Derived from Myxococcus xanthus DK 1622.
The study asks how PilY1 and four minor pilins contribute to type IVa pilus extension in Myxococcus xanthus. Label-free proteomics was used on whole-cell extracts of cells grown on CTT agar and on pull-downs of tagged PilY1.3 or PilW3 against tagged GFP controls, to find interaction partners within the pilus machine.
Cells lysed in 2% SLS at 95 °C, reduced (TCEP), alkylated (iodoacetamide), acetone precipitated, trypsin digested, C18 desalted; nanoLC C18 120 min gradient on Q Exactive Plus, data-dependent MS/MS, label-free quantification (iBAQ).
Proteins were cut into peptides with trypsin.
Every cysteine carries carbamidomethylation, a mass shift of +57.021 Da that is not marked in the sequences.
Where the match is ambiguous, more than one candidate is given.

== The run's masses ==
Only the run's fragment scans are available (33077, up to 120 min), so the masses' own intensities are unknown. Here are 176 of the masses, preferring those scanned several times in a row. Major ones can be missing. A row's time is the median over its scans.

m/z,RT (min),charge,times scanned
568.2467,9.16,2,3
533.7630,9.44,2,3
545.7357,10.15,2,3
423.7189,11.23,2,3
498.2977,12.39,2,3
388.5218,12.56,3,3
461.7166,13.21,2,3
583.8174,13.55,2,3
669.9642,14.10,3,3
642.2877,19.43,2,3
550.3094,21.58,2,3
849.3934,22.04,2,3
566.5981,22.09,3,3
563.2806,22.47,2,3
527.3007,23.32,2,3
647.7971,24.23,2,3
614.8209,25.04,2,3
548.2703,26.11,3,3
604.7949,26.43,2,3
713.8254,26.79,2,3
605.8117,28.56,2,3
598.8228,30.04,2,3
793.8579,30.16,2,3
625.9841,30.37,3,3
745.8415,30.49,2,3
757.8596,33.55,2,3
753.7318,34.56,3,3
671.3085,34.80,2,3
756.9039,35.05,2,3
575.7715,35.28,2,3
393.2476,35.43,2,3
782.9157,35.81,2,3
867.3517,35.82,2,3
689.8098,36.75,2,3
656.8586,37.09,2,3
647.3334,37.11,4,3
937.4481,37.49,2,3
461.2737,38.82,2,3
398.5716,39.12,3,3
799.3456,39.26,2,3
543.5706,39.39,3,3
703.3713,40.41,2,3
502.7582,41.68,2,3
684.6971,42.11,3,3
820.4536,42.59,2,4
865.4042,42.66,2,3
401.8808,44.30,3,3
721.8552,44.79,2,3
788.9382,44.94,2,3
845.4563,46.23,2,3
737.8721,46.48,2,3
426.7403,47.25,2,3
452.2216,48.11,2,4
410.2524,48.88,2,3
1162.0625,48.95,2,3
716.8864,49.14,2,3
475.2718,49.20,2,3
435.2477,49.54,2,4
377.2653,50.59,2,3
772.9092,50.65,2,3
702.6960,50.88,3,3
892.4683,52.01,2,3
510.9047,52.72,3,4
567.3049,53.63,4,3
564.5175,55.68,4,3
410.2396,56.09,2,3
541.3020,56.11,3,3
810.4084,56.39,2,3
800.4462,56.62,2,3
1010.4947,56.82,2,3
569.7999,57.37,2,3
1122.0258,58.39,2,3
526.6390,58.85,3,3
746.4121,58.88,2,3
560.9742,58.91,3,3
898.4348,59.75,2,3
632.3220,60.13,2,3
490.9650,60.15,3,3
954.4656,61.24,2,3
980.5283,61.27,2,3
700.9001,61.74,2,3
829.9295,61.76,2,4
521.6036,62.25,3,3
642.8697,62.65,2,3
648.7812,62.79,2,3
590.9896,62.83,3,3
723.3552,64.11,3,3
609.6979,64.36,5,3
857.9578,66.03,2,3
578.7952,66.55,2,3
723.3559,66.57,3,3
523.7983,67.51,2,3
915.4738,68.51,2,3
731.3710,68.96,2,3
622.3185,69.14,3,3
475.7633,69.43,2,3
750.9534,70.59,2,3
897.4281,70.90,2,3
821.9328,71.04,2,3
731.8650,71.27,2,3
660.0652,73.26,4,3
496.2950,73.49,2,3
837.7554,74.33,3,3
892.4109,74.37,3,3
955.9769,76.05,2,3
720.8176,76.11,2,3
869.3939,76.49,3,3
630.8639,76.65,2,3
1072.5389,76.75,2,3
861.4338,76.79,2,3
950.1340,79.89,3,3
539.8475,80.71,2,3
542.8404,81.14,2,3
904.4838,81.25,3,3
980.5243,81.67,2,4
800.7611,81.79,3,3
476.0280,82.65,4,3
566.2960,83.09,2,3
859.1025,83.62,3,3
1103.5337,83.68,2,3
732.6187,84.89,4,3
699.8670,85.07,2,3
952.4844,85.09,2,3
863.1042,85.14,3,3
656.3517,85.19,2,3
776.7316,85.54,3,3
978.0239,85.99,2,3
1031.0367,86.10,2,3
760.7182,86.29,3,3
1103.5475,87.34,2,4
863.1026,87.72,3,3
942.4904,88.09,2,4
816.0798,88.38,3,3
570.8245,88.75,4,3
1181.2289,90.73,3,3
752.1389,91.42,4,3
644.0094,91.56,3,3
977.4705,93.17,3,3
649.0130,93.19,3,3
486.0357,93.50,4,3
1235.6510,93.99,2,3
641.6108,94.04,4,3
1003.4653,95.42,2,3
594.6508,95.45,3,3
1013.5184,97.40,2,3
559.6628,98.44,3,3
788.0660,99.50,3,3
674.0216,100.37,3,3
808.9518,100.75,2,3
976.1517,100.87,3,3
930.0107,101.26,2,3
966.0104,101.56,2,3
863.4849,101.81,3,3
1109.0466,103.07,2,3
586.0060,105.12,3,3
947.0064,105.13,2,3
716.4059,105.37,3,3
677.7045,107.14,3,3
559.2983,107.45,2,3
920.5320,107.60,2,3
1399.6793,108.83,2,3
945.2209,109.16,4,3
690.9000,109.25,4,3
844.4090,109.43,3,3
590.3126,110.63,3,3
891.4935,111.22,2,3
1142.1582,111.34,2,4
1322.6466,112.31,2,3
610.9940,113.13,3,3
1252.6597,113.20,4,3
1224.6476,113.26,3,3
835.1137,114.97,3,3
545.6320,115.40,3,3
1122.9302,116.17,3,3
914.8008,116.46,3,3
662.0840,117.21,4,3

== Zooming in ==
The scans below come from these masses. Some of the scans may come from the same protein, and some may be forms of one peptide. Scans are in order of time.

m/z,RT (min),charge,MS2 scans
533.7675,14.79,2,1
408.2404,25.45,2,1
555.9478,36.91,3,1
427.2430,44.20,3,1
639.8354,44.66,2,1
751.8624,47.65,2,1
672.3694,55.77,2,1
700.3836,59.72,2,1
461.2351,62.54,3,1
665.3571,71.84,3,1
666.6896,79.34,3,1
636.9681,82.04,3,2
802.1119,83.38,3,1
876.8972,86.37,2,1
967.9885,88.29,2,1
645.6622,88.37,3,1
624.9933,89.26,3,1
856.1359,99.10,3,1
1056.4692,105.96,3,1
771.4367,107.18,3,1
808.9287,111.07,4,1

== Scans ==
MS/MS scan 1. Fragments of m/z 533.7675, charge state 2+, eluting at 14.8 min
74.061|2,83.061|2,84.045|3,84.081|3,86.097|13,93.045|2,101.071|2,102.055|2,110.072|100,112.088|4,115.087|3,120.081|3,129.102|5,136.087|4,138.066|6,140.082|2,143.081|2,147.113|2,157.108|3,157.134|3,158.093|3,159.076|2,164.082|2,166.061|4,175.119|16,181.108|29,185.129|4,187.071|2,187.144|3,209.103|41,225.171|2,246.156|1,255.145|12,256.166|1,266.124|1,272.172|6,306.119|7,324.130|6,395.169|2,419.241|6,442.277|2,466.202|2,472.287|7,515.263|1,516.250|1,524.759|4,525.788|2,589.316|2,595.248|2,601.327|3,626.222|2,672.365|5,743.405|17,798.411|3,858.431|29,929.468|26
Identified fragments: [(84.045, "immonium E-H2O"), (86.097, "immonium L/I"), (102.055, "immonium E"), (110.072, "immonium H"), (112.088, "immonium R-NH3"), (115.087, "internal AA-CO"), (143.081, "internal AA"), (157.108, "y1-H2O"), (158.093, "y1-NH3"), (159.076, "internal AD-CO"), (175.119, "y1"), (181.108, "a2"), (187.071, "internal AD"), (209.103, "b2"), (255.145, "y2-NH3"), (272.172, "y2"), (306.119, "b3-H2O"), (324.130, "b3"), (395.169, "b4"), (466.202, "b5"), (472.287, "y4"), (524.759, "p-H2O++"), (595.248, "b6"), (601.327, "y5"), (672.365, "y6"), (743.405, "y7"), (858.431, "y8"), (929.468, "y9")]
Peptide candidates: {"HADAAESLPR": "near certain"}

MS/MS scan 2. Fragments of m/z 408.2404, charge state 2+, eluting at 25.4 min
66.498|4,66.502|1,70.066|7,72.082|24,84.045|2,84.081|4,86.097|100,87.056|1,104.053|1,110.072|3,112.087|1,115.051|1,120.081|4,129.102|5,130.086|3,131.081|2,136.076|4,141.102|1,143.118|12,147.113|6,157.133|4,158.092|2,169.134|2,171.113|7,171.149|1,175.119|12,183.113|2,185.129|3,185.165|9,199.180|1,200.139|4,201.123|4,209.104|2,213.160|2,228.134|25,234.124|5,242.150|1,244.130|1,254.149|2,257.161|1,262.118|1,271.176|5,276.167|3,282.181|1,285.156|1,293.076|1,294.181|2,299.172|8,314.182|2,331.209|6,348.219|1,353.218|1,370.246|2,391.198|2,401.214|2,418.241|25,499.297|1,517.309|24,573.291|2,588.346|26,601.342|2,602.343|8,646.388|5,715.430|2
Identified fragments: [(72.082, "immonium V"), (86.097, "immonium L/I"), (87.056, "a2"), (112.087, "immonium R-NH3"), (115.051, "b2"), (143.118, "internal GL-CO"), (157.133, "internal LA-CO"), (158.092, "y1-NH3"), (171.113, "internal GL"), (175.119, "y1"), (185.129, "internal LA"), (200.139, "a3"), (228.134, "b3"), (242.150, "internal GLA"), (244.130, "internal VSG"), (257.161, "y2-NH3"), (271.176, "a4"), (299.172, "b4"), (314.182, "y3-NH3"), (331.209, "y3"), (401.214, "y4-NH3"), (418.241, "y4"), (499.297, "y5-H2O"), (517.309, "y5"), (588.346, "y6")]
Peptide candidates: {"GGLAVSGVR": "near certain"}

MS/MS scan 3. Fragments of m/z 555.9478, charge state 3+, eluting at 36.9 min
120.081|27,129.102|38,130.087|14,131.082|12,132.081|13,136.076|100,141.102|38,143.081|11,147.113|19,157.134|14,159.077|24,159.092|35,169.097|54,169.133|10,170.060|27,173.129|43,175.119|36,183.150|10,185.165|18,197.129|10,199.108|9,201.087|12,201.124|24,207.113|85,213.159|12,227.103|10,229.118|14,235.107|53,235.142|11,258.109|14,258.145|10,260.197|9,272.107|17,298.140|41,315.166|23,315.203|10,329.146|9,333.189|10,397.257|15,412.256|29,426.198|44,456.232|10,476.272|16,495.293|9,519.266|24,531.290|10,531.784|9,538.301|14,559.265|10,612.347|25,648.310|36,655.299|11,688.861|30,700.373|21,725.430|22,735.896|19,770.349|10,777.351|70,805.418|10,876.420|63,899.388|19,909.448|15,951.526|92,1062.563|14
Identified fragments: [(129.102, "y1-H2O"), (130.087, "y1-NH3"), (131.082, "a2"), (147.113, "y1"), (159.077, "b2"), (260.197, "y2"), (272.107, "b3-H2O"), (298.140, "internal PAE"), (329.146, "internal AEQ"), (397.257, "y3"), (426.198, "internal PAEQ"), (476.272, "y8++"), (531.290, "y9-H2O++"), (531.784, "y9-NH3++"), (612.347, "y5"), (688.861, "y12++"), (725.430, "y6"), (951.526, "y8"), (1062.563, "y9-NH3")]
Peptide candidates: {"ASMPAEQPELSQHLK": "near certain"}
Apparently also in the isolation window: AYVEEWSAR/2 at m/z 555.77, with y1 175.119, b2 235.107, y3 333.189, y4 519.266, y5 648.310, y6 777.351, y7 876.420

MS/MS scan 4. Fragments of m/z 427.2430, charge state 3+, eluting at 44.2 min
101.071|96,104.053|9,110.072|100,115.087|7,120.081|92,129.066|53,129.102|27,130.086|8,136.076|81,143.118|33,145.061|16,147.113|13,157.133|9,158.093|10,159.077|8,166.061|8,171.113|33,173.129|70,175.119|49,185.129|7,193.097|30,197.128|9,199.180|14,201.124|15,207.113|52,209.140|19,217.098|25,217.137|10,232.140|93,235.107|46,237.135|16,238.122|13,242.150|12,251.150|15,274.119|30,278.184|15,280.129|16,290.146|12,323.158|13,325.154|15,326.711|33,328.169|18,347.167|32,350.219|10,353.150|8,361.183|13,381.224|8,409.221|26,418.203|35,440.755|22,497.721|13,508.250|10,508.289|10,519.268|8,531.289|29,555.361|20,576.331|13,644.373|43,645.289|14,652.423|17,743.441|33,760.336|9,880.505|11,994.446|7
Identified fragments: [(101.071, "a2"), (110.072, "immonium H"), (129.066, "b2"), (158.093, "y1-NH3"), (175.119, "y1"), (232.140, "y2"), (347.167, "y3"), (350.219, "internal IHV"), (409.221, "internal SAIH"), (418.203, "y4"), (440.755, "y8++"), (519.268, "b6-H2O"), (531.289, "y5"), (576.331, "y11++"), (644.373, "y6"), (743.441, "y7"), (880.505, "y8")]
Peptide candidates: {"GASAIHVILADGR": "near certain"}

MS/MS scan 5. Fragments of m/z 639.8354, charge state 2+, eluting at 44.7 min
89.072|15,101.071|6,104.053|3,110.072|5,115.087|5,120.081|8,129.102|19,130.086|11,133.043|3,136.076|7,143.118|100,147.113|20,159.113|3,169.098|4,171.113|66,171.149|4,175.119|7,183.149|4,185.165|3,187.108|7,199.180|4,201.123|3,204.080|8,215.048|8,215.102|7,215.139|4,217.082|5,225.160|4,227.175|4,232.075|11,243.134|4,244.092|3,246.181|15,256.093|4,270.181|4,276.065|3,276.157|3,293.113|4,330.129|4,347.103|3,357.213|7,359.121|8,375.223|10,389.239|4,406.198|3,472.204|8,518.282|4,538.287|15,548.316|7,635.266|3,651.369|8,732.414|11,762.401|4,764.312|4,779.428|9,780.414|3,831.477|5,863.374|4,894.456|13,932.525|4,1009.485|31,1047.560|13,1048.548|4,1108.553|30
Identified fragments: [(101.071, "immonium Q"), (129.102, "y1-H2O"), (130.086, "y1-NH3"), (136.076, "immonium Y"), (143.118, "a2"), (147.113, "y1"), (171.113, "b2"), (187.108, "internal VD-CO"), (215.102, "internal VD"), (244.092, "internal DQ"), (246.181, "y2"), (270.181, "b3"), (293.113, "internal YE"), (330.129, "internal VDD"), (357.213, "y3-H2O"), (359.121, "internal DDQ"), (375.223, "y3"), (406.198, "internal LYE"), (472.204, "internal DDQL"), (538.287, "y4"), (651.369, "y5"), (762.401, "y6-NH3"), (779.428, "y6"), (894.456, "y7"), (1009.485, "y8"), (1108.553, "y9")]
Peptide candidates: {"AVVDDQLYEVK": "near certain"}
Apparently also in the isolation window: ACDTVTLEIEK/2 at m/z 639.81, with b2 232.075, y2 276.157, b3 347.103, y3 389.239, y4 518.282, y6 732.414, y7 831.477, y8 932.525, y9 1047.560

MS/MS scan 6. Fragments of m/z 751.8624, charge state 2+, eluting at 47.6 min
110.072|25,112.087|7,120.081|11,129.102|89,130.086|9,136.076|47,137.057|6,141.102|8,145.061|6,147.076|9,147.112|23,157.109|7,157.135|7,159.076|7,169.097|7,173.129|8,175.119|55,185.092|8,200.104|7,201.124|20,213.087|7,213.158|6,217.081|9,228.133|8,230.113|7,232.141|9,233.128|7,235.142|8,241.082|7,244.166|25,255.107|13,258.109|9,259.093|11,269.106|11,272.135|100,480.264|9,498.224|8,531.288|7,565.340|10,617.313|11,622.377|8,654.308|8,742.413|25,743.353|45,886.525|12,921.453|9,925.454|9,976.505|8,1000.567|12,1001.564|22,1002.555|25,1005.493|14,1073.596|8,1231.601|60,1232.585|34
Identified fragments: [(112.087, "immonium R-NH3"), (157.109, "y1-H2O"), (175.119, "y1"), (232.141, "y2"), (255.107, "b2-NH3"), (272.135, "b2"), (498.224, "b4"), (743.353, "p-NH3++"), (1005.493, "y9"), (1231.601, "y11")]
Peptide candidates: {"RDPEGVIASWCGR": "very likely"}

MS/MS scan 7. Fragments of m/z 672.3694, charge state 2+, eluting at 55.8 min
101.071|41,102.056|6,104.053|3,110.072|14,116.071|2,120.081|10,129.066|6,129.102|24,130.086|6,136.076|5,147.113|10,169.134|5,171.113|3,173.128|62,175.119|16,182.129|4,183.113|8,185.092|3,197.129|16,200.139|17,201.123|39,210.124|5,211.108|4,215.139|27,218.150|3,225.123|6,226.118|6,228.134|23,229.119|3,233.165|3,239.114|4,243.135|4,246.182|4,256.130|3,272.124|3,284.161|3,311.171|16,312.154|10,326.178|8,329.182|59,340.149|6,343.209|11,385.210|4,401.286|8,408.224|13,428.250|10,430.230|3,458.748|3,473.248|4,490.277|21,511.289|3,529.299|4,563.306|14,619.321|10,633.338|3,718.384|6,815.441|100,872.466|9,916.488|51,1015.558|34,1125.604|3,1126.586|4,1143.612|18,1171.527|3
Identified fragments: [(101.071, "immonium Q"), (102.056, "immonium E"), (120.081, "immonium F"), (169.134, "internal PV-CO"), (173.128, "a2"), (175.119, "y1"), (183.113, "b2-H2O"), (197.129, "internal PV"), (200.139, "internal VQ-CO"), (201.123, "b2"), (211.108, "internal VE-H2O"), (228.134, "internal VQ"), (229.119, "internal VE"), (311.171, "b3-H2O"), (312.154, "b3-NH3"), (329.182, "b3"), (343.209, "y3"), (408.224, "y7++"), (428.250, "b4"), (458.748, "y8++"), (473.248, "y4-NH3"), (490.277, "y4"), (511.289, "b5-H2O"), (529.299, "b5"), (563.306, "y10-H2O++"), (619.321, "y5"), (718.384, "y6"), (815.441, "y7"), (916.488, "y8"), (1015.558, "y9"), (1125.604, "y10-H2O"), (1126.586, "y10-NH3"), (1143.612, "y10")]
Peptide candidates: {"TVQVTPVEFPAR": "near certain"}

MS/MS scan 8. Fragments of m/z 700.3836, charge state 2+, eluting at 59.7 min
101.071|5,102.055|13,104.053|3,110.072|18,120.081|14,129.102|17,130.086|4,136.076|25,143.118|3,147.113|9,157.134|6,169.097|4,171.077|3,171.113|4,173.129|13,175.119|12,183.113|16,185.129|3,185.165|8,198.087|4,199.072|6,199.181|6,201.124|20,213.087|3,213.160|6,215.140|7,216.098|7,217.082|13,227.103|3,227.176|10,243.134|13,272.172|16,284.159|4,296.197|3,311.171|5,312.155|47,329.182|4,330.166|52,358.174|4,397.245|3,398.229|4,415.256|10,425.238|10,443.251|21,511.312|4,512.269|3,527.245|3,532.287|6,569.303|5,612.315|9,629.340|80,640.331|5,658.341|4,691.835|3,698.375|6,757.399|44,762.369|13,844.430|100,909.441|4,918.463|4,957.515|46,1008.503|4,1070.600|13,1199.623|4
Identified fragments: [(102.055, "immonium E"), (136.076, "immonium Y"), (169.097, "internal AP"), (173.129, "a2"), (175.119, "y1"), (183.113, "b2-H2O"), (198.087, "internal SGA-H2O"), (199.072, "internal SE-H2O"), (199.181, "internal LL-CO"), (201.124, "b2"), (215.140, "internal EL-CO"), (216.098, "internal SGA"), (217.082, "internal SE"), (227.176, "internal LL"), (243.134, "internal EL"), (272.172, "y2"), (312.155, "b3-H2O"), (329.182, "internal LSGA"), (330.166, "b3"), (358.174, "internal PPY"), (415.256, "a4"), (425.238, "b4-H2O"), (443.251, "b4"), (532.287, "y4"), (612.315, "y5-NH3"), (629.340, "y5"), (757.399, "y7"), (844.430, "y8"), (957.515, "y9"), (1070.600, "y10")]
Peptide candidates: {"LSELLSGAPPYPR": "near certain"}

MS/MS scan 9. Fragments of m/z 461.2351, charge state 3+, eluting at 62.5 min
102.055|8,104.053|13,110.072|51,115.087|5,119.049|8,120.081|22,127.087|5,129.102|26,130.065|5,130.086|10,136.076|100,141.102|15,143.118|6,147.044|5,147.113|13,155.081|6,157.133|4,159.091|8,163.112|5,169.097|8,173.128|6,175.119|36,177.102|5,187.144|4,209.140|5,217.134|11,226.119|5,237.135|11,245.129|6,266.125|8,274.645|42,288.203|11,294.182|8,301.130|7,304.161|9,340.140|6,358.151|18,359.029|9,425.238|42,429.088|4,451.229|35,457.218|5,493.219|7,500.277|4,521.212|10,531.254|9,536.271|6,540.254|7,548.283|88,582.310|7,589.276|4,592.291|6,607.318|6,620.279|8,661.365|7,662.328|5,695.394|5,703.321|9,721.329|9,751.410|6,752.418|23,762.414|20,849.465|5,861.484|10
Identified fragments: [(102.055, "immonium E"), (110.072, "immonium H"), (120.081, "immonium F"), (136.076, "immonium Y"), (175.119, "y1"), (209.140, "internal HV-CO"), (217.134, "internal PF-CO"), (226.119, "y3++"), (237.135, "internal HV"), (245.129, "internal PF"), (274.645, "y4++"), (301.130, "internal YH"), (304.161, "y2"), (358.151, "internal GYH"), (451.229, "y3"), (457.218, "internal GYHV"), (493.219, "a4"), (521.212, "b4"), (531.254, "y4-NH3"), (548.283, "y4"), (592.291, "a5"), (620.279, "b5"), (661.365, "y5"), (703.321, "b6-H2O"), (721.329, "b6"), (762.414, "y6"), (861.484, "y7")]
Peptide candidates: {"YGYHVTLPFER": "very likely"}

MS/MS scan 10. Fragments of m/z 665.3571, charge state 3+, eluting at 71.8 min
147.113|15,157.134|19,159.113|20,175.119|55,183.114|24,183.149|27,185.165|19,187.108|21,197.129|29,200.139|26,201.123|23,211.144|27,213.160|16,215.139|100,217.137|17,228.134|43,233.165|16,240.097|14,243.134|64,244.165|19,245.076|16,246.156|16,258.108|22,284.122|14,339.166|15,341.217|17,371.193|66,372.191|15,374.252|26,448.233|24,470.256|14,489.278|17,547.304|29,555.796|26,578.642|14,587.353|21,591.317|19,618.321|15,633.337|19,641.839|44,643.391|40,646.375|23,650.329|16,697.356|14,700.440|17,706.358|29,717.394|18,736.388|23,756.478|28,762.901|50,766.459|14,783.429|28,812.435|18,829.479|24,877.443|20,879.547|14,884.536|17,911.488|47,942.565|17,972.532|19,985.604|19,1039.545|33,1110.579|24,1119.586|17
Identified fragments: [(175.119, "y1"), (185.165, "internal VL-CO"), (213.160, "internal VL"), (215.139, "a2"), (240.097, "internal EQ-H2O"), (243.134, "b2"), (258.108, "internal EQ"), (371.193, "b3"), (372.191, "internal TAAQ"), (448.233, "y3"), (470.256, "b4"), (547.304, "y4"), (555.796, "y10++"), (591.317, "y11++"), (641.839, "y12++"), (646.375, "y5"), (697.356, "y13-H2O++"), (706.358, "y13++"), (762.901, "y14++"), (783.429, "y6"), (812.435, "y15++"), (911.488, "y8"), (1039.545, "y9"), (1110.579, "y10")]
Peptide candidates: {"LEQVLETAAQGAHVVLCR": "near certain"}
Apparently also in the isolation window: AGVIKEPALQTQINALVAR/3 at m/z 664.72, with b3 228.134, y2 246.156, b4 341.217, y6 643.391, y7 756.478, y8 884.536

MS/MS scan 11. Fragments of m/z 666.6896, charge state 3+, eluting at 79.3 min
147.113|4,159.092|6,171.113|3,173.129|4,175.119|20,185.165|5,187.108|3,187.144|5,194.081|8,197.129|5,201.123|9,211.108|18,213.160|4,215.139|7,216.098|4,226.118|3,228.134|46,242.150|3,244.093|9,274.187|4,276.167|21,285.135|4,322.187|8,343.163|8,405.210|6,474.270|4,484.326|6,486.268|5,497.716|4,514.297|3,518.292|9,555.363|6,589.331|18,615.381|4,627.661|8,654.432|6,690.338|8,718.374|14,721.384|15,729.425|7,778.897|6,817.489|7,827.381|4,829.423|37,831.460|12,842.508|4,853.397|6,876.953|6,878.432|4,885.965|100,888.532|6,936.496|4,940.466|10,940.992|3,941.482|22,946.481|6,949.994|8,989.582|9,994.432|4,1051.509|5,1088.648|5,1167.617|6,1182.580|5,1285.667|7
Identified fragments: [(175.119, "y1"), (187.144, "internal LT-CO"), (197.129, "internal LT-H2O"), (211.108, "b2-NH3"), (215.139, "internal LT"), (228.134, "b2"), (242.150, "internal QL"), (276.167, "y2"), (405.210, "y3"), (486.268, "internal LTDR"), (518.292, "y4"), (589.331, "y5"), (718.374, "y6"), (721.384, "y12++"), (778.897, "y13++"), (829.423, "y14++"), (831.460, "y7"), (876.953, "y15-H2O++"), (885.965, "y15++"), (940.992, "y16-H2O++"), (941.482, "y16-NH3++"), (946.481, "y8"), (949.994, "y16++"), (1285.667, "y11")]
Peptide candidates: {"VQLTDRPLEDLEALETR": "near certain"}

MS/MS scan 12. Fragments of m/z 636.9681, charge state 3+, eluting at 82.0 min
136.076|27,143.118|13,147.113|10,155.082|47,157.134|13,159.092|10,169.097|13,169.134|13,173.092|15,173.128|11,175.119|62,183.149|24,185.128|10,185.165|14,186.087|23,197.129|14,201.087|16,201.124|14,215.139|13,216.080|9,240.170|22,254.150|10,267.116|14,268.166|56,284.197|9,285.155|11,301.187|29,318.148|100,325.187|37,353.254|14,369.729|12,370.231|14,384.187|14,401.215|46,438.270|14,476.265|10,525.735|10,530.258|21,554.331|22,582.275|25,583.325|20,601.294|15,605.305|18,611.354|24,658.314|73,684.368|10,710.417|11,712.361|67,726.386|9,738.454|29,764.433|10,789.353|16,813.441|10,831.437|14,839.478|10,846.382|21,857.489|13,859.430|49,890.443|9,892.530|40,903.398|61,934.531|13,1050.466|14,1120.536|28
Identified fragments: [(175.119, "y1"), (384.187, "y3-NH3"), (401.215, "y3"), (525.735, "y10++"), (530.258, "y4"), (583.325, "b5"), (601.294, "y5"), (658.314, "y6"), (684.368, "a6"), (712.361, "b6"), (789.353, "y7"), (831.437, "a7"), (846.382, "y8"), (859.430, "b7"), (903.398, "y9"), (1050.466, "y10"), (1120.536, "b10")]
Peptide candidates: {"RSPLEEFFGGMGAEPER": "near certain"}

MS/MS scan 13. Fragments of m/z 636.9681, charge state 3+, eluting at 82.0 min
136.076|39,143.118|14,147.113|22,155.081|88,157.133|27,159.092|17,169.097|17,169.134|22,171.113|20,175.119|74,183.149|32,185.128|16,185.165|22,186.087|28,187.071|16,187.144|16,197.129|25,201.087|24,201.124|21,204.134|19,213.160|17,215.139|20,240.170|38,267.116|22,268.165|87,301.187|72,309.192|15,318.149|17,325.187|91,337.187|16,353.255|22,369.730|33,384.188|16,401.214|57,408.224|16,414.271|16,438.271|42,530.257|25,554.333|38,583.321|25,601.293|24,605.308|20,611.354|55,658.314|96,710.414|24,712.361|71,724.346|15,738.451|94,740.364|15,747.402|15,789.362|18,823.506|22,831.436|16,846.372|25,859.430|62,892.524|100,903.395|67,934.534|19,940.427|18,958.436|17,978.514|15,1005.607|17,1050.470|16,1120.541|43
Same precursor as scan 12 and at about the same time. Recurring here: scan 12's y3, y4, y5, y6, y7, y8, y9 and y10.
Identified fragments: [(175.119, "y1"), (384.188, "y3-NH3"), (401.214, "y3"), (530.257, "y4"), (583.321, "b5"), (601.293, "y5"), (658.314, "y6"), (712.361, "b6"), (789.362, "y7"), (831.436, "a7"), (846.372, "y8"), (859.430, "b7"), (903.395, "y9"), (1050.470, "y10"), (1120.541, "b10")]
Peptide candidates: {"RSPLEEFFGGMGAEPER": "near certain"}

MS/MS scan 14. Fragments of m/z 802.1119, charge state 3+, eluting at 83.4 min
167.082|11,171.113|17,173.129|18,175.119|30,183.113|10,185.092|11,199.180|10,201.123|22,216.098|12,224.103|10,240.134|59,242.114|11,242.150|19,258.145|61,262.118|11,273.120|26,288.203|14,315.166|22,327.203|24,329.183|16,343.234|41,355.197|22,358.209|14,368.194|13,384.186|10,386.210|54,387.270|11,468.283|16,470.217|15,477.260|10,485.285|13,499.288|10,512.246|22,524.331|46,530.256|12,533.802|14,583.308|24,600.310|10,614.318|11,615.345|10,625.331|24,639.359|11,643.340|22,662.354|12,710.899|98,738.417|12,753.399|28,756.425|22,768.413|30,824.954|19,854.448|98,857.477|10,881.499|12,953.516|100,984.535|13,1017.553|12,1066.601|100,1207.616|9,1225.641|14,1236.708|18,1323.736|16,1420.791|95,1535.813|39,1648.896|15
Identified fragments: [(167.082, "internal PS-H2O"), (171.113, "internal GL"), (173.129, "a2"), (175.119, "y1"), (183.113, "b2-H2O"), (185.092, "internal PS"), (201.123, "b2"), (216.098, "internal TN"), (224.103, "internal PSG-H2O"), (240.134, "b3-H2O"), (242.114, "internal PSG"), (242.150, "internal GAI"), (258.145, "b3"), (273.120, "internal GSGA"), (288.203, "y2"), (315.166, "internal VTN"), (329.183, "internal SGAI"), (355.197, "internal PSGI"), (368.194, "y6-H2O++"), (387.270, "y3"), (468.283, "internal PSGII"), (477.260, "y8++"), (524.331, "y4"), (533.802, "y9++"), (615.345, "a8"), (625.331, "b8-H2O"), (639.359, "y5"), (643.340, "b8"), (710.899, "y13++"), (738.417, "b9-H2O"), (753.399, "y6"), (756.425, "b9"), (768.413, "y14++"), (824.954, "y15++"), (854.448, "y7"), (881.499, "y16++"), (953.516, "y8"), (984.535, "b11"), (1017.553, "y20++"), (1066.601, "y9"), (1225.641, "b14"), (1236.708, "y11"), (1323.736, "y12"), (1420.791, "y13"), (1535.813, "y14"), (1648.896, "y15")]
Peptide candidates: {"ISGLGSGAIIDPSGIIVTNDHVIR": "near certain"}

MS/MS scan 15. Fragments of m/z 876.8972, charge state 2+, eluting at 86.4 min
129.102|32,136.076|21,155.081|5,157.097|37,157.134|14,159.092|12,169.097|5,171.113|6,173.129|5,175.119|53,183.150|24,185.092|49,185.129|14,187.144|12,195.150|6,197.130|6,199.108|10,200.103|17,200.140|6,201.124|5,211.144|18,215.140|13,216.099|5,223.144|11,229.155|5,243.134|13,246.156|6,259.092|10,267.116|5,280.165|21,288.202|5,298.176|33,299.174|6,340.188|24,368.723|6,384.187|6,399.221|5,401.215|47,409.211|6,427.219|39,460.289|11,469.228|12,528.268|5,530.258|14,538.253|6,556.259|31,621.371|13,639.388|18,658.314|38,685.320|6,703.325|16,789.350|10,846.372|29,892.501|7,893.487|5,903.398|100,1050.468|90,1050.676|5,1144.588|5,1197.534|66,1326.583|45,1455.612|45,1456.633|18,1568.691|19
Against scan 12, this peptide measures about 156.10 Da lighter. Recurring here: scan 12's y1, y3, y4, y6, y7, y8, y9 and y10. Shifted by that mass: scan 12's b5 to 427.219 (b4 here), b6 to 556.259 (b5 here), b7 to 703.325 (b6 here).
Identified fragments: [(157.097, "a2"), (175.119, "y1"), (183.150, "internal PL-CO"), (185.092, "b2"), (211.144, "internal PL"), (215.140, "internal LE-CO"), (243.134, "internal LE"), (259.092, "internal EE"), (280.165, "b3-H2O"), (298.176, "b3"), (340.188, "internal PLE"), (384.187, "y3-NH3"), (399.221, "a4"), (401.215, "y3"), (409.211, "b4-H2O"), (427.219, "b4"), (469.228, "internal PLEE"), (528.268, "a5"), (530.258, "y4"), (538.253, "b5-H2O"), (556.259, "b5"), (658.314, "y6"), (685.320, "b6-H2O"), (703.325, "b6"), (789.350, "y7"), (846.372, "y8"), (903.398, "y9"), (1050.468, "y10"), (1197.534, "y11"), (1326.583, "y12"), (1455.612, "y13"), (1568.691, "y14")]
Peptide candidates: {"SPLEEFFGGMGAEPER": "near certain"}

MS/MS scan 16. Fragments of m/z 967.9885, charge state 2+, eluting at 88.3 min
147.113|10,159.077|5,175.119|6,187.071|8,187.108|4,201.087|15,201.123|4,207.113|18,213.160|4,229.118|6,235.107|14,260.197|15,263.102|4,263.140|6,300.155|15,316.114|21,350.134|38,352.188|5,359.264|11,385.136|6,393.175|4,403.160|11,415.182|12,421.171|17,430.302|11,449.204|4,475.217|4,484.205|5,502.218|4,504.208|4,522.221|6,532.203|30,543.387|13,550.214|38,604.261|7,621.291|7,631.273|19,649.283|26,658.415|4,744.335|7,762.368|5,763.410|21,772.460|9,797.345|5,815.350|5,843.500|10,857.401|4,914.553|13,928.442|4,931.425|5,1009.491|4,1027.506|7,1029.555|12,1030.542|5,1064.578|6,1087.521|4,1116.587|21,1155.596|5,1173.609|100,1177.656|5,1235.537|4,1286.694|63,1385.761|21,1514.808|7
Identified fragments: [(147.113, "y1"), (159.077, "internal DA-CO"), (187.071, "internal DA"), (201.087, "internal AE"), (201.123, "internal EV-CO"), (207.113, "a2"), (213.160, "internal VI"), (229.118, "internal EV"), (235.107, "b2"), (260.197, "y2"), (263.102, "internal FD"), (300.155, "internal AEV"), (316.114, "internal DAE"), (350.134, "b3"), (359.264, "y3"), (393.175, "a4"), (403.160, "b4-H2O"), (415.182, "internal DAEV"), (421.171, "b4"), (430.302, "y4"), (522.221, "a5"), (532.203, "b5-H2O"), (543.387, "y5"), (550.214, "b5"), (621.291, "a6"), (631.273, "b6-H2O"), (649.283, "b6"), (658.415, "y6"), (762.368, "b7"), (772.460, "y7"), (843.500, "y8"), (1029.555, "y10"), (1116.587, "y11"), (1155.596, "y12-H2O"), (1173.609, "y12"), (1286.694, "y13"), (1385.761, "y14"), (1514.808, "y15")]
Peptide candidates: {"SFDAEVIGSDAANDLAVLK": "near certain"}

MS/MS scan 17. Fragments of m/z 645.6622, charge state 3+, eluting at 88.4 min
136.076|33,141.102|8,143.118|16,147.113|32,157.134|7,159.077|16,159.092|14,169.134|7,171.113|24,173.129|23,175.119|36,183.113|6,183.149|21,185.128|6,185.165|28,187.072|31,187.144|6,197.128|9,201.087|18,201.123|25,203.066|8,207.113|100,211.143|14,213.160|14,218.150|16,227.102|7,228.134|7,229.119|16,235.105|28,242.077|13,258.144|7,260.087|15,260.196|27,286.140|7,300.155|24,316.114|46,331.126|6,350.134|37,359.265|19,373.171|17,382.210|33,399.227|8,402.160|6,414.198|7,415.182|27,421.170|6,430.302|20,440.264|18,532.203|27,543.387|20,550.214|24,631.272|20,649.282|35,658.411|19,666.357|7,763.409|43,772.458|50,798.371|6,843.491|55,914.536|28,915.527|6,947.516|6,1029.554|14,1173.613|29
The same neutral mass as scan 16, in a different charge state and at about the same time. Recurring here: scan 16's y3, y4, y5, y6, y7, y8, y10 and y12.
Identified fragments: [(143.118, "internal IG-CO"), (147.113, "y1"), (157.134, "internal LA-CO"), (159.077, "internal DA-CO"), (171.113, "internal IG"), (185.128, "internal LA"), (185.165, "internal VI-CO"), (187.072, "internal DA"), (201.087, "internal AE"), (201.123, "internal EV-CO"), (203.066, "internal SD"), (207.113, "a2"), (213.160, "internal VI"), (229.119, "internal EV"), (235.105, "b2"), (242.077, "internal GSD-H2O"), (258.144, "internal IGS"), (260.087, "internal GSD"), (260.196, "y2"), (300.155, "internal AEV"), (316.114, "internal DAE"), (331.126, "internal GSDA"), (350.134, "b3"), (359.265, "y3"), (373.171, "internal IGSD"), (414.198, "internal ANDL"), (415.182, "internal DAEV"), (421.170, "b4"), (430.302, "y4"), (532.203, "b5-H2O"), (543.387, "y5"), (550.214, "b5"), (631.272, "b6-H2O"), (649.282, "b6"), (658.411, "y6"), (772.458, "y7"), (843.491, "y8"), (914.536, "y9"), (1029.554, "y10"), (1173.613, "y12")]
Peptide candidates: {"SFDAEVIGSDAANDLAVLK": "near certain"}

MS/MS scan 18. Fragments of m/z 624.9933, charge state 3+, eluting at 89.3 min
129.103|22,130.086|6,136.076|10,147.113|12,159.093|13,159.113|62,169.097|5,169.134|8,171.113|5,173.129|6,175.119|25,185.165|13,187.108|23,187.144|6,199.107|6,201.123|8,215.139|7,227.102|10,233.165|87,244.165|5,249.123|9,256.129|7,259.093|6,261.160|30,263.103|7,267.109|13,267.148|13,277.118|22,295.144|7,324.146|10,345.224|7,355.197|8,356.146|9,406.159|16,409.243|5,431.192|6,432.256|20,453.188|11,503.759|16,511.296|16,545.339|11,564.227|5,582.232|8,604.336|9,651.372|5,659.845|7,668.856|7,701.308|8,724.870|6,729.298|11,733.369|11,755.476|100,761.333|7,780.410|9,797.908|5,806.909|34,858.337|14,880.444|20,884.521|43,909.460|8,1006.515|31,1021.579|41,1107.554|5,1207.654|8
Identified fragments: [(159.093, "immonium W"), (171.113, "internal GI"), (173.129, "internal IS-CO"), (175.119, "y1"), (199.107, "internal EP-CO"), (201.123, "internal IS"), (227.102, "internal EP"), (233.165, "a2"), (249.123, "internal FE-CO"), (259.093, "internal EE"), (261.160, "b2"), (267.109, "internal HE"), (267.148, "internal FF-CO"), (277.118, "internal FE"), (295.144, "internal FF"), (324.146, "internal WH"), (345.224, "y3"), (406.159, "internal FEE"), (432.256, "y4"), (453.188, "internal EWH"), (511.296, "y9++"), (545.339, "y5"), (582.232, "internal EEWH"), (604.336, "y10++"), (659.845, "y11-H2O++"), (668.856, "y11++"), (733.369, "y12++"), (755.476, "y7"), (797.908, "y13-H2O++"), (806.909, "y13++"), (880.444, "y14++"), (884.521, "y8"), (1021.579, "y9"), (1207.654, "y10")]
Peptide candidates: {"IFFEEWHEPLISGIR": "near certain"}
Apparently also in the isolation window: SVSVFDMTPEELEYVK/3 at m/z 624.97, with y1 147.113, b2 187.108, y3 409.243, y5 651.372, y6 780.410, y7 909.460, y8 1006.515, y9 1107.554

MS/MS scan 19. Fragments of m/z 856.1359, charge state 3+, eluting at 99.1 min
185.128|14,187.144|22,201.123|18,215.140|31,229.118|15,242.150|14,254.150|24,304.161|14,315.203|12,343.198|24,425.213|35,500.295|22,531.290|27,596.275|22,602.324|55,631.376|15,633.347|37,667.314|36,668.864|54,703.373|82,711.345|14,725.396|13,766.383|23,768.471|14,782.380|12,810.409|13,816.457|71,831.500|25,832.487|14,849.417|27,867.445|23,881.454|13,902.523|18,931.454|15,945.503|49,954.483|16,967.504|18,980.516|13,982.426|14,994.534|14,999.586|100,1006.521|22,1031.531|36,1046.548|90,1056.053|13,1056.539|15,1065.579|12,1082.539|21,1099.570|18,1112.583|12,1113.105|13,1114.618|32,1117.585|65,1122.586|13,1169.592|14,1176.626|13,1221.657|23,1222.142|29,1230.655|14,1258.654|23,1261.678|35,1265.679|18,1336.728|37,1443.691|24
Identified fragments: [(185.128, "internal AL"), (187.144, "a2"), (215.140, "b2"), (242.150, "internal GAL"), (254.150, "b3-H2O"), (304.161, "y2"), (315.203, "a4"), (343.198, "b4"), (531.290, "y4"), (602.324, "y5"), (633.347, "b13++"), (668.864, "b14++"), (703.373, "y6"), (725.396, "b15++"), (768.471, "b8"), (816.457, "y7"), (867.445, "b18-NH3++"), (945.503, "y8"), (1006.521, "y19++"), (1046.548, "y9"), (1056.053, "y20++"), (1099.570, "y10-H2O"), (1112.583, "y21++"), (1117.585, "y10"), (1176.626, "y23++"), (1230.655, "y11"), (1265.679, "b13"), (1336.728, "b14")]
Peptide candidates: {"LTGALVGRPEAAEALATELTANLER": "near certain"}

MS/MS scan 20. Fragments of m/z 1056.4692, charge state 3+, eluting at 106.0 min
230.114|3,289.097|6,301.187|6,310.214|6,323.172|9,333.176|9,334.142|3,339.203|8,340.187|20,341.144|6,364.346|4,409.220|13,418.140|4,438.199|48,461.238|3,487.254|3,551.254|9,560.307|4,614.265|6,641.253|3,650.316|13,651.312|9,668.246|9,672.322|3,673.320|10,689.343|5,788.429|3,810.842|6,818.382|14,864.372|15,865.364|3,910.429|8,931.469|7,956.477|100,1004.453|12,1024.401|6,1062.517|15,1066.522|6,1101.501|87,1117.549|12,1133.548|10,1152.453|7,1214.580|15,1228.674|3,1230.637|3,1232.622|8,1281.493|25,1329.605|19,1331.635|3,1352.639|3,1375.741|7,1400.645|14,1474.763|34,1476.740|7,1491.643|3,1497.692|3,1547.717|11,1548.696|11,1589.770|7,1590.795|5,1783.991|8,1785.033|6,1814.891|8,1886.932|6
Identified fragments: [(334.142, "internal FAD"), (340.187, "internal EPL"), (409.220, "y3"), (418.140, "internal CQE"), (461.238, "internal LEFA"), (487.254, "internal PLEF"), (551.254, "y9++"), (614.265, "internal PVCQE"), (641.253, "b11++"), (668.246, "b6"), (673.320, "internal PLEFAD"), (810.842, "b14++"), (818.382, "y6"), (864.372, "b8"), (1004.453, "y8"), (1024.401, "b9"), (1101.501, "y9"), (1152.453, "b10"), (1214.580, "y10"), (1281.493, "b11"), (1329.605, "y11"), (1400.645, "y12"), (1491.643, "b13"), (1547.717, "y13"), (1548.696, "y26++")]
Peptide candidates: {"APDHSCPVCQEPLEFADLPGEFFDYAR": "near certain"}

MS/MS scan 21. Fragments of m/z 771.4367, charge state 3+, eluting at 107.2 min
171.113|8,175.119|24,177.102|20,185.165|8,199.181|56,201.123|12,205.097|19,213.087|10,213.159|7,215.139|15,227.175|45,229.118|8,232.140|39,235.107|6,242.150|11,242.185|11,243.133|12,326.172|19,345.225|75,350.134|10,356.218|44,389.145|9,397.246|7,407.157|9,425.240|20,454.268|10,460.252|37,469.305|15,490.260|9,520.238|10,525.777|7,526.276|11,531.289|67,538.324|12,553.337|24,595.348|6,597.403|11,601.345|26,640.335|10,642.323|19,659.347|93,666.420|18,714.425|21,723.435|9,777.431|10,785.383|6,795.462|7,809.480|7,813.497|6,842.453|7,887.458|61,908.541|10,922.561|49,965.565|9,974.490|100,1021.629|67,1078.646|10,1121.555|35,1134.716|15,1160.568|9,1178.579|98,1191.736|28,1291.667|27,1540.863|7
Identified fragments: [(171.113, "internal LG"), (175.119, "y1"), (177.102, "internal GF-CO"), (185.165, "internal LV-CO"), (199.181, "a2"), (201.123, "internal DL-CO"), (205.097, "internal GF"), (213.087, "internal PD"), (213.159, "internal LV"), (215.139, "internal LE-CO"), (227.175, "b2"), (229.118, "internal DL"), (232.140, "y2"), (235.107, "internal FS"), (242.150, "internal LQ"), (242.185, "internal LK"), (243.133, "internal LE"), (326.172, "internal PDL"), (345.225, "y3"), (350.134, "internal FSD"), (356.218, "b3"), (407.157, "internal GFSD"), (425.240, "internal PDLV"), (454.268, "internal LKPD"), (460.252, "y4"), (469.305, "b4"), (531.289, "y5"), (538.324, "internal PDLVL"), (595.348, "internal PDLVLG"), (597.403, "b5"), (642.323, "y6-NH3"), (659.347, "y6"), (809.480, "b7"), (887.458, "y8"), (922.561, "b8"), (974.490, "y9"), (1021.629, "b9"), (1121.555, "y10"), (1134.716, "b10"), (1160.568, "y11-H2O"), (1178.579, "y11"), (1191.736, "b11"), (1291.667, "y12"), (1540.863, "b14")]
Peptide candidates: {"ILELKPDLVLGFSDLQADIGR": "near certain"}

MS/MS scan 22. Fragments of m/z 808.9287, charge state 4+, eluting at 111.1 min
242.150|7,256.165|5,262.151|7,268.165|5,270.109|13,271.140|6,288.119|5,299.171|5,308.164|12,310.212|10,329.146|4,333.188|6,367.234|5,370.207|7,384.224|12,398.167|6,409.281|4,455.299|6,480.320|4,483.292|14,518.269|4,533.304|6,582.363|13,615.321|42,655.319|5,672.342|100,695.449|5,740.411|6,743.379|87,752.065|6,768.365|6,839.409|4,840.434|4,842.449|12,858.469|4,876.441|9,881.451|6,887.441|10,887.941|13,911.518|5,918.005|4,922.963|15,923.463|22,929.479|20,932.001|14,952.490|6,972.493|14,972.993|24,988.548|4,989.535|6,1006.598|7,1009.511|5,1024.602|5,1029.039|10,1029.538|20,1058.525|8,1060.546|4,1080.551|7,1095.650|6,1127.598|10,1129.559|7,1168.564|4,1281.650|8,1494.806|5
Identified fragments: [(242.150, "internal IQ"), (256.165, "b3"), (262.151, "y2"), (270.109, "internal AES-H2O"), (271.140, "internal AAQ"), (288.119, "internal AES"), (299.171, "internal AQV"), (308.164, "y6++"), (329.146, "internal QAE"), (333.188, "y3"), (370.207, "internal AAQV"), (384.224, "b4"), (455.299, "a5"), (483.292, "b5"), (518.269, "y5"), (582.363, "b6"), (615.321, "y6"), (655.319, "y7-NH3"), (672.342, "y7"), (695.449, "b7"), (743.379, "y8"), (842.449, "y9"), (858.469, "b17++"), (911.518, "b9"), (929.479, "y10"), (932.001, "b18++"), (988.548, "b19++"), (1006.598, "b10-H2O"), (1024.602, "b10"), (1058.525, "y11"), (1095.650, "b11"), (1129.559, "y12")]
Peptide candidates: {"LAAQVVLDTLAPHIESGFIQAESVAGPGQASR": "very likely"}
Apparently also in the isolation window: GLPVIVATQMLNSMIDNPRPTR/3 at m/z 808.44, with b3 268.165, b4 367.234, b5 480.320, y6 740.411

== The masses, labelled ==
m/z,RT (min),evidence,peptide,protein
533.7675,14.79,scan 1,HADAAESLPR,"ABC transporter, periplasmic substrate-binding protein (Q1CZJ6)"
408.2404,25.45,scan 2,GGLAVSGVR,"Peptidase, S1C (Protease Do) subfamily (Q1D419)"
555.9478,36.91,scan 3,ASMPAEQPELSQHLK,non-specific serine/threonine protein kinase (Q1D3P8)
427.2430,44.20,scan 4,GASAIHVILADGR,"Peptidase, S1C (Protease Do) subfamily (Q1D419)"
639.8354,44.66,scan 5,AVVDDQLYEVK,"ABC transporter, periplasmic substrate-binding protein (Q1CZJ6)"
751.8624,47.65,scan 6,RDPEGVIASWCGR,"ABC transporter, periplasmic substrate-binding protein (Q1CZJ6)"
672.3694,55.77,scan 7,TVQVTPVEFPAR,"Peptidase, S1C (Protease Do) subfamily (Q1D419)"
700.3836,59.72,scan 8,LSELLSGAPPYPR,"ABC transporter, periplasmic substrate-binding protein (Q1CZJ6)"
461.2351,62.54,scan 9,YGYHVTLPFER,"Peptidase, S1C (Protease Do) subfamily (Q1D419)"
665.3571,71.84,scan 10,LEQVLETAAQGAHVVLCR,non-specific serine/threonine protein kinase (Q1D3P8)
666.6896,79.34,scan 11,VQLTDRPLEDLEALETR,non-specific serine/threonine protein kinase (Q1D3P8)
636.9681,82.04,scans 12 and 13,RSPLEEFFGGMGAEPER,"Peptidase, S1C (Protease Do) subfamily (Q1D419)"
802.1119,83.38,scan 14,ISGLGSGAIIDPSGIIVTNDHVIR,"Peptidase, S1C (Protease Do) subfamily (Q1D419)"
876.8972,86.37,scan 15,SPLEEFFGGMGAEPER,"Peptidase, S1C (Protease Do) subfamily (Q1D419)"
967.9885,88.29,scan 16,SFDAEVIGSDAANDLAVLK,"Peptidase, S1C (Protease Do) subfamily (Q1D419)"
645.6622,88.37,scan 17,SFDAEVIGSDAANDLAVLK,"Peptidase, S1C (Protease Do) subfamily (Q1D419)"
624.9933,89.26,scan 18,IFFEEWHEPLISGIR,"ABC transporter, periplasmic substrate-binding protein (Q1CZJ6)"
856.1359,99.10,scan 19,LTGALVGRPEAAEALATELTANLER,"ABC transporter, periplasmic substrate-binding protein (Q1CZJ6)"
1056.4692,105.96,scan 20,APDHSCPVCQEPLEFADLPGEFFDYAR,non-specific serine/threonine protein kinase (Q1D3P8)
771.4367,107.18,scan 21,ILELKPDLVLGFSDLQADIGR,"ABC transporter, periplasmic substrate-binding protein (Q1CZJ6)"
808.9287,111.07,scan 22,LAAQVVLDTLAPHIESGFIQAESVAGPGQASR,-

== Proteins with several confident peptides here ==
- Scans 1, 5, 6, 8, 18, 19 and 21: 7 peptides of ABC transporter, periplasmic substrate-binding protein (MXAN_6042, Q1CZJ6). These scans cover residues 5-17, 69-89, 115-149, 153-167, 204-216 and 234-244 of its 289 residues.
- Scans 2, 4, 7, 9, 12, 13, 14, 15, 16 and 17: 8 peptides of Peptidase, S1C (Protease Do) subfamily (MXAN_4433, Q1D419). These scans cover residues 60-76, 79-134, 342-353, 372-380 and 432-442 of its 448 residues.
- Scans 3, 10, 11 and 20: 4 peptides of non-specific serine/threonine protein kinase (MXAN_4557, Q1D3P8). These scans cover residues 140-166, 183-197, 247-264 and 346-362 of its 1056 residues.